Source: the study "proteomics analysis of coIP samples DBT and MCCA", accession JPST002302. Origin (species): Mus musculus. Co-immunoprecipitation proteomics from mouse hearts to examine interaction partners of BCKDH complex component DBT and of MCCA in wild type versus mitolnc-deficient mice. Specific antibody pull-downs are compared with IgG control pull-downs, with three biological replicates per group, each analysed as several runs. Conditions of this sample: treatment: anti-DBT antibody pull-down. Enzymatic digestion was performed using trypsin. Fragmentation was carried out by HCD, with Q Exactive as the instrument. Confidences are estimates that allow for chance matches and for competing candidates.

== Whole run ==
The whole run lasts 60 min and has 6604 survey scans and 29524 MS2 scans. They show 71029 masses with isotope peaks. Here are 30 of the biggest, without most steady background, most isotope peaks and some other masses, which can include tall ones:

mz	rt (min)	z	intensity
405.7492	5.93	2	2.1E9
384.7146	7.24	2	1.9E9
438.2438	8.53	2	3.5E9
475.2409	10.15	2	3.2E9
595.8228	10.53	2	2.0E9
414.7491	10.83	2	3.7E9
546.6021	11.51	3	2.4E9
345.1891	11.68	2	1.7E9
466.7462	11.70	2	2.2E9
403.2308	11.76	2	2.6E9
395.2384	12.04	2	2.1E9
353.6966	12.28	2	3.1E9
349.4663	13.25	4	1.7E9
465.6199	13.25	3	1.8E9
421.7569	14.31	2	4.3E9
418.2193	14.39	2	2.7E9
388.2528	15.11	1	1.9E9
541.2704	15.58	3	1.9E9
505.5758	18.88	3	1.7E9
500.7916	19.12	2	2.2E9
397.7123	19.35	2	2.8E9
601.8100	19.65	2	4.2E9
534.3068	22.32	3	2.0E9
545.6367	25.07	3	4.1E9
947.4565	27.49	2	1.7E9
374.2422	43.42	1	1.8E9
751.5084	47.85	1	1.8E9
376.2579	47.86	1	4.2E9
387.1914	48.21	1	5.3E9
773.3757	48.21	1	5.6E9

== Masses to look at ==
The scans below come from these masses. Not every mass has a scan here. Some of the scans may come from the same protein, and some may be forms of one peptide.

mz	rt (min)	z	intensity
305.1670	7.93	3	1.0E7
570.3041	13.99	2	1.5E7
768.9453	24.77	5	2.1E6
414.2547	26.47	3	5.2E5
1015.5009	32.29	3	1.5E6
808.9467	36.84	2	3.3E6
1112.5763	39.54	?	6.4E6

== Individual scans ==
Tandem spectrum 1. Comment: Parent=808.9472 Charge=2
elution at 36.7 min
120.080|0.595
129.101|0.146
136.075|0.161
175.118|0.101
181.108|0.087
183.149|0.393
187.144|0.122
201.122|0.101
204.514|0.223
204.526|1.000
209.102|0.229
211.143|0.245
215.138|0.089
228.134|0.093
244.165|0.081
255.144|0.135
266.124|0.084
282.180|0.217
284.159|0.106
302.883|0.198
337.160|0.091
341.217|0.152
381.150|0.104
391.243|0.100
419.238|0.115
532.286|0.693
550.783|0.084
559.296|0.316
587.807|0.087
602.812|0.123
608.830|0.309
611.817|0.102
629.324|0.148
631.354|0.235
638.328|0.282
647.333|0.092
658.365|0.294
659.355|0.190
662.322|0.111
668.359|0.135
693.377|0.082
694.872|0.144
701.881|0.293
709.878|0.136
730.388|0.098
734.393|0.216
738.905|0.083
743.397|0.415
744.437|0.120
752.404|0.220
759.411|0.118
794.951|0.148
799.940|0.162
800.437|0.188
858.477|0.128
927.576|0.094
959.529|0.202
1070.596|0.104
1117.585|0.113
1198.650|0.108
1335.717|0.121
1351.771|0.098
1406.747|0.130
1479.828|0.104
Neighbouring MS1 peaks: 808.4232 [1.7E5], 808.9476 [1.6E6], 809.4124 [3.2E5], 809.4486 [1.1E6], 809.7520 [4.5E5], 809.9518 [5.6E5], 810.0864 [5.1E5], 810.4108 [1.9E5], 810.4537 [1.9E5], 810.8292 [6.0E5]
Marked peaks: 175.118 (y1), 658.365 (y5), 1070.596 (y9), 1198.650 (y10), 1335.717 (y11), 668.359 (y11++), 282.180 (b3), 419.238 (b4), 959.529 (b9), 659.355 (y11-H2O++), 391.243 (a4), 799.940 (prec-H2O++), 800.437 (prec-NH3++)
Suggested sequence: APIHQLVAQ[Deamidated]SPWLR, very low; alternatively APHIQLVAQ[Deamidated]SPWLR, very low
Two adjacent residues could be the other way round.

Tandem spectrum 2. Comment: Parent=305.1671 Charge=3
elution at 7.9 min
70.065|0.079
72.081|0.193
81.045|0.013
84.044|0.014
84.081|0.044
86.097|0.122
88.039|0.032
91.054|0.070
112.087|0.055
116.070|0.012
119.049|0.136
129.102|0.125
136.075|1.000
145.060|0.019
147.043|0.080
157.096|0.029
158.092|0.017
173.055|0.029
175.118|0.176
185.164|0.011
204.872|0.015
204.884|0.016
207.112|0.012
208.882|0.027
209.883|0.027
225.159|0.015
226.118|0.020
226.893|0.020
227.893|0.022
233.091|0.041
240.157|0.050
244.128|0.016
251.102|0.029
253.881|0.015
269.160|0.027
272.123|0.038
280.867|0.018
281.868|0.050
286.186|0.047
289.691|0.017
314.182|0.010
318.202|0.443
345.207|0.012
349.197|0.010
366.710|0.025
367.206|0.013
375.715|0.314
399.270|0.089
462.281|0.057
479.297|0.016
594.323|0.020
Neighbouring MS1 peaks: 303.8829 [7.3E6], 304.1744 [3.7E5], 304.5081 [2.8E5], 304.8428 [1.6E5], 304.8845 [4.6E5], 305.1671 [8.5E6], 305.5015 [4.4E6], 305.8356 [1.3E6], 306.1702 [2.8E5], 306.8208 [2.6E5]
Marked peaks: 479.297 (y4), 240.157 (y4++), 318.202 (y5++), 375.715 (y6++), 129.102 (y1-H2O), 366.710 (y6-H2O++), 367.206 (y6-NH3++), 251.102 (a2), 84.081 (immonium K-NH3), 88.039 (immonium D), 112.087 (immonium R-NH3), 136.075 (immonium Y)
Suggested sequence: YDRKGFK, moderate
Source protein: Isoform 2 of Unconventional myosin-Ih (Myo1h, Q9D6A1-2) (or a close relative), if the peptide is right

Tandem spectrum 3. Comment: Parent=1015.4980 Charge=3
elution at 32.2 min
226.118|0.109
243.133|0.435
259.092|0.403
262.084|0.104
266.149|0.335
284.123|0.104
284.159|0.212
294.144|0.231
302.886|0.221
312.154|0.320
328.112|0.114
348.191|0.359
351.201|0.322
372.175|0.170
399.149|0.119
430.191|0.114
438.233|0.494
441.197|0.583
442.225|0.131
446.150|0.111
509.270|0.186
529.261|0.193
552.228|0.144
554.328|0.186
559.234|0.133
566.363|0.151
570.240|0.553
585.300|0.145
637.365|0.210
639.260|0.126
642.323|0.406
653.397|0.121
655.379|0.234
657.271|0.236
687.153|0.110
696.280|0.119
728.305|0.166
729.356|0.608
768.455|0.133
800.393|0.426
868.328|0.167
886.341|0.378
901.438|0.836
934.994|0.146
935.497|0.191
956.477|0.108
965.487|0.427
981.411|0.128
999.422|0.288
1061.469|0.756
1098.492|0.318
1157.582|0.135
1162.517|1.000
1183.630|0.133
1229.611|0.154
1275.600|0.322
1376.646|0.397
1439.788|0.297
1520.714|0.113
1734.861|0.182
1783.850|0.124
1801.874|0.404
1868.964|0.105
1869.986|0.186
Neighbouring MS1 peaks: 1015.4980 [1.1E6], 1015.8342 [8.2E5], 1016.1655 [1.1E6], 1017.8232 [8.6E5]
Marked peaks: 294.144 (y2), 1229.611 (y21++), 1061.469 (b9)
Suggested sequence: VQEDLEAEFQSLTSVLEELKESMLM[Oxidation]K isolated at M+2, very low; alternatively VQEDLEAEFQSLTSVLEELKESM[Oxidation]LMK isolated at M+2, very low
The peaks do not settle the modification site.
Source protein: Fibronectin type III and SPRY domain-containing protein 1 (Fsd1, Q7TPM6), if the peptide is right

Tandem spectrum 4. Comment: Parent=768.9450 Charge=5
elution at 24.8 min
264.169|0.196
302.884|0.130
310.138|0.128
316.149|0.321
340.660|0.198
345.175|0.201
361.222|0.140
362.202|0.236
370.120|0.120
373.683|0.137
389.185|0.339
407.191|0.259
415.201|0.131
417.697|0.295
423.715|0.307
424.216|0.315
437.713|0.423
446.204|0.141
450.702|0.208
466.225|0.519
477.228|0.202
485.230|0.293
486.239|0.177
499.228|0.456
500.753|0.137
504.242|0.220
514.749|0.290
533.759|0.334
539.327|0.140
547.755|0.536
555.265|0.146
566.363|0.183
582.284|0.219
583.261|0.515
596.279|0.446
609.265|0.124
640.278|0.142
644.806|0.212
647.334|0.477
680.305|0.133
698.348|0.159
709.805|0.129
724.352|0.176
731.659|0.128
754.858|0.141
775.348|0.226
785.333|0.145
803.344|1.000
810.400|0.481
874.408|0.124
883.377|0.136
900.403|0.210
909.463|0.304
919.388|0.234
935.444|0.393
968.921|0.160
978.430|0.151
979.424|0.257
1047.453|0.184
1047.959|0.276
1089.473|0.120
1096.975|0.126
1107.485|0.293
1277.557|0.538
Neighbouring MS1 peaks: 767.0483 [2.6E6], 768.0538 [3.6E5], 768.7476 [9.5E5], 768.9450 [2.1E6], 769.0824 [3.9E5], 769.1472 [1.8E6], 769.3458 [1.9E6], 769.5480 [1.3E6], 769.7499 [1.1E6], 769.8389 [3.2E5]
Marked peaks: -
Suggested sequence: unassigned

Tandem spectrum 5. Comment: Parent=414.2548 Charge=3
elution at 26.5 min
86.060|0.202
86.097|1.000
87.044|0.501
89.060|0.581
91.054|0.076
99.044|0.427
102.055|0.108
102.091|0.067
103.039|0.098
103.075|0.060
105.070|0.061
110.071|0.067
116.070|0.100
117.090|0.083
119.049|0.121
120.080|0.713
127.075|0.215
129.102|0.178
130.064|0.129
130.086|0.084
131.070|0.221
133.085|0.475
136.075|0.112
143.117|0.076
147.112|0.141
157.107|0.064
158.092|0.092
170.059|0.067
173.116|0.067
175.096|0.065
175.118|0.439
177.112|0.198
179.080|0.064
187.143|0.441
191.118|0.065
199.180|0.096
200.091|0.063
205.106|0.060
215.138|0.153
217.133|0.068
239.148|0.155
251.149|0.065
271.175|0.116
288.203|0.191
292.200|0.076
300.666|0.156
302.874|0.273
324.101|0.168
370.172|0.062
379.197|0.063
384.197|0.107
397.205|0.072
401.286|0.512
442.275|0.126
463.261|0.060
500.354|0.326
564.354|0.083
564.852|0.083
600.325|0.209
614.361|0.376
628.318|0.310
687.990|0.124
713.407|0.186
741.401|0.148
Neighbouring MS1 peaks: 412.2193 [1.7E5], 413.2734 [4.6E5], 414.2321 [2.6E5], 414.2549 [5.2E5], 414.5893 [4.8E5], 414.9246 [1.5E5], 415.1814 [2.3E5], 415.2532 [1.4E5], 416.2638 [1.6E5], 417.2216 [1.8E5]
Marked peaks: 175.118 (y1), 288.203 (y2), 401.286 (y3), 500.354 (y4), 564.354 (y9++), 384.197 (b3), 628.318 (b5), 741.401 (b6), 157.107 (y1-H2O), 158.092 (y1-NH3), 271.175 (y2-NH3), 86.060 (a1), 600.325 (a5), 713.407 (a6), 86.097 (immonium L/I), 120.080 (immonium F), 564.852 (y9++ 13C)
Suggested sequence: [Acetyl]-ANRPFLVLIR, moderate
Source protein: Antithrombin-III (Serpinc1, P32261), if the peptide is right

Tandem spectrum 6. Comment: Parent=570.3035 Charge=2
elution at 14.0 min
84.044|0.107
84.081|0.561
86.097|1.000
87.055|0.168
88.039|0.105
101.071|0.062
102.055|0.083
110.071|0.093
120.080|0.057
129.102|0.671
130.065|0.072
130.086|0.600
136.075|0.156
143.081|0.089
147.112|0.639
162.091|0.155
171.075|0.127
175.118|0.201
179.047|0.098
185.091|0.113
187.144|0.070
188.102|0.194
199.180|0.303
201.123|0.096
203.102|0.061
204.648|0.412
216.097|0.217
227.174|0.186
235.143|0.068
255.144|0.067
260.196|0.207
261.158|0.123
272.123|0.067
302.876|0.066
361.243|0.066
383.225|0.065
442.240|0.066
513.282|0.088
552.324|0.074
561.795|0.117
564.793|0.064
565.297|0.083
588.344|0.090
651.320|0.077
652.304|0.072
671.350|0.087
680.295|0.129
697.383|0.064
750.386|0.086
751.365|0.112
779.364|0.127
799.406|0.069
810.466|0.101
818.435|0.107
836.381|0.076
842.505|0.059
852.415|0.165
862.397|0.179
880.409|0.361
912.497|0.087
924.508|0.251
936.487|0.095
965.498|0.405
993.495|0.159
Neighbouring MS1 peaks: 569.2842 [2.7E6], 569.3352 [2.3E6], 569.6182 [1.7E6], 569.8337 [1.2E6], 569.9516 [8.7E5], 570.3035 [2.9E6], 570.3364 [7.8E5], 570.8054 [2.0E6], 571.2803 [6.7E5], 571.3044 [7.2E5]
Marked peaks: -
Suggested sequence: not identified

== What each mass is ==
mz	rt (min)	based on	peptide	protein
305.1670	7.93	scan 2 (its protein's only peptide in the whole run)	YDRKGFK (uncertain)	Myo1h (or a close relative), if the peptide is right (rests on one peptide)
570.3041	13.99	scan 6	not assigned	-
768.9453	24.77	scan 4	not assigned	-
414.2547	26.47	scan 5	[Acetyl]-ANRPFLVLIR (uncertain)	Serpinc1, if the peptide is right
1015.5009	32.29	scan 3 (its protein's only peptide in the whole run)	VQEDLEAEFQSLTSVLEELKESMLM[Oxidation]K isolated at M+2 (only a guess)	Fsd1, if the peptide is right (rests on one peptide)
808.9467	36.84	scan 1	APIHQLVAQ[Deamidated]SPWLR (only a guess)	-
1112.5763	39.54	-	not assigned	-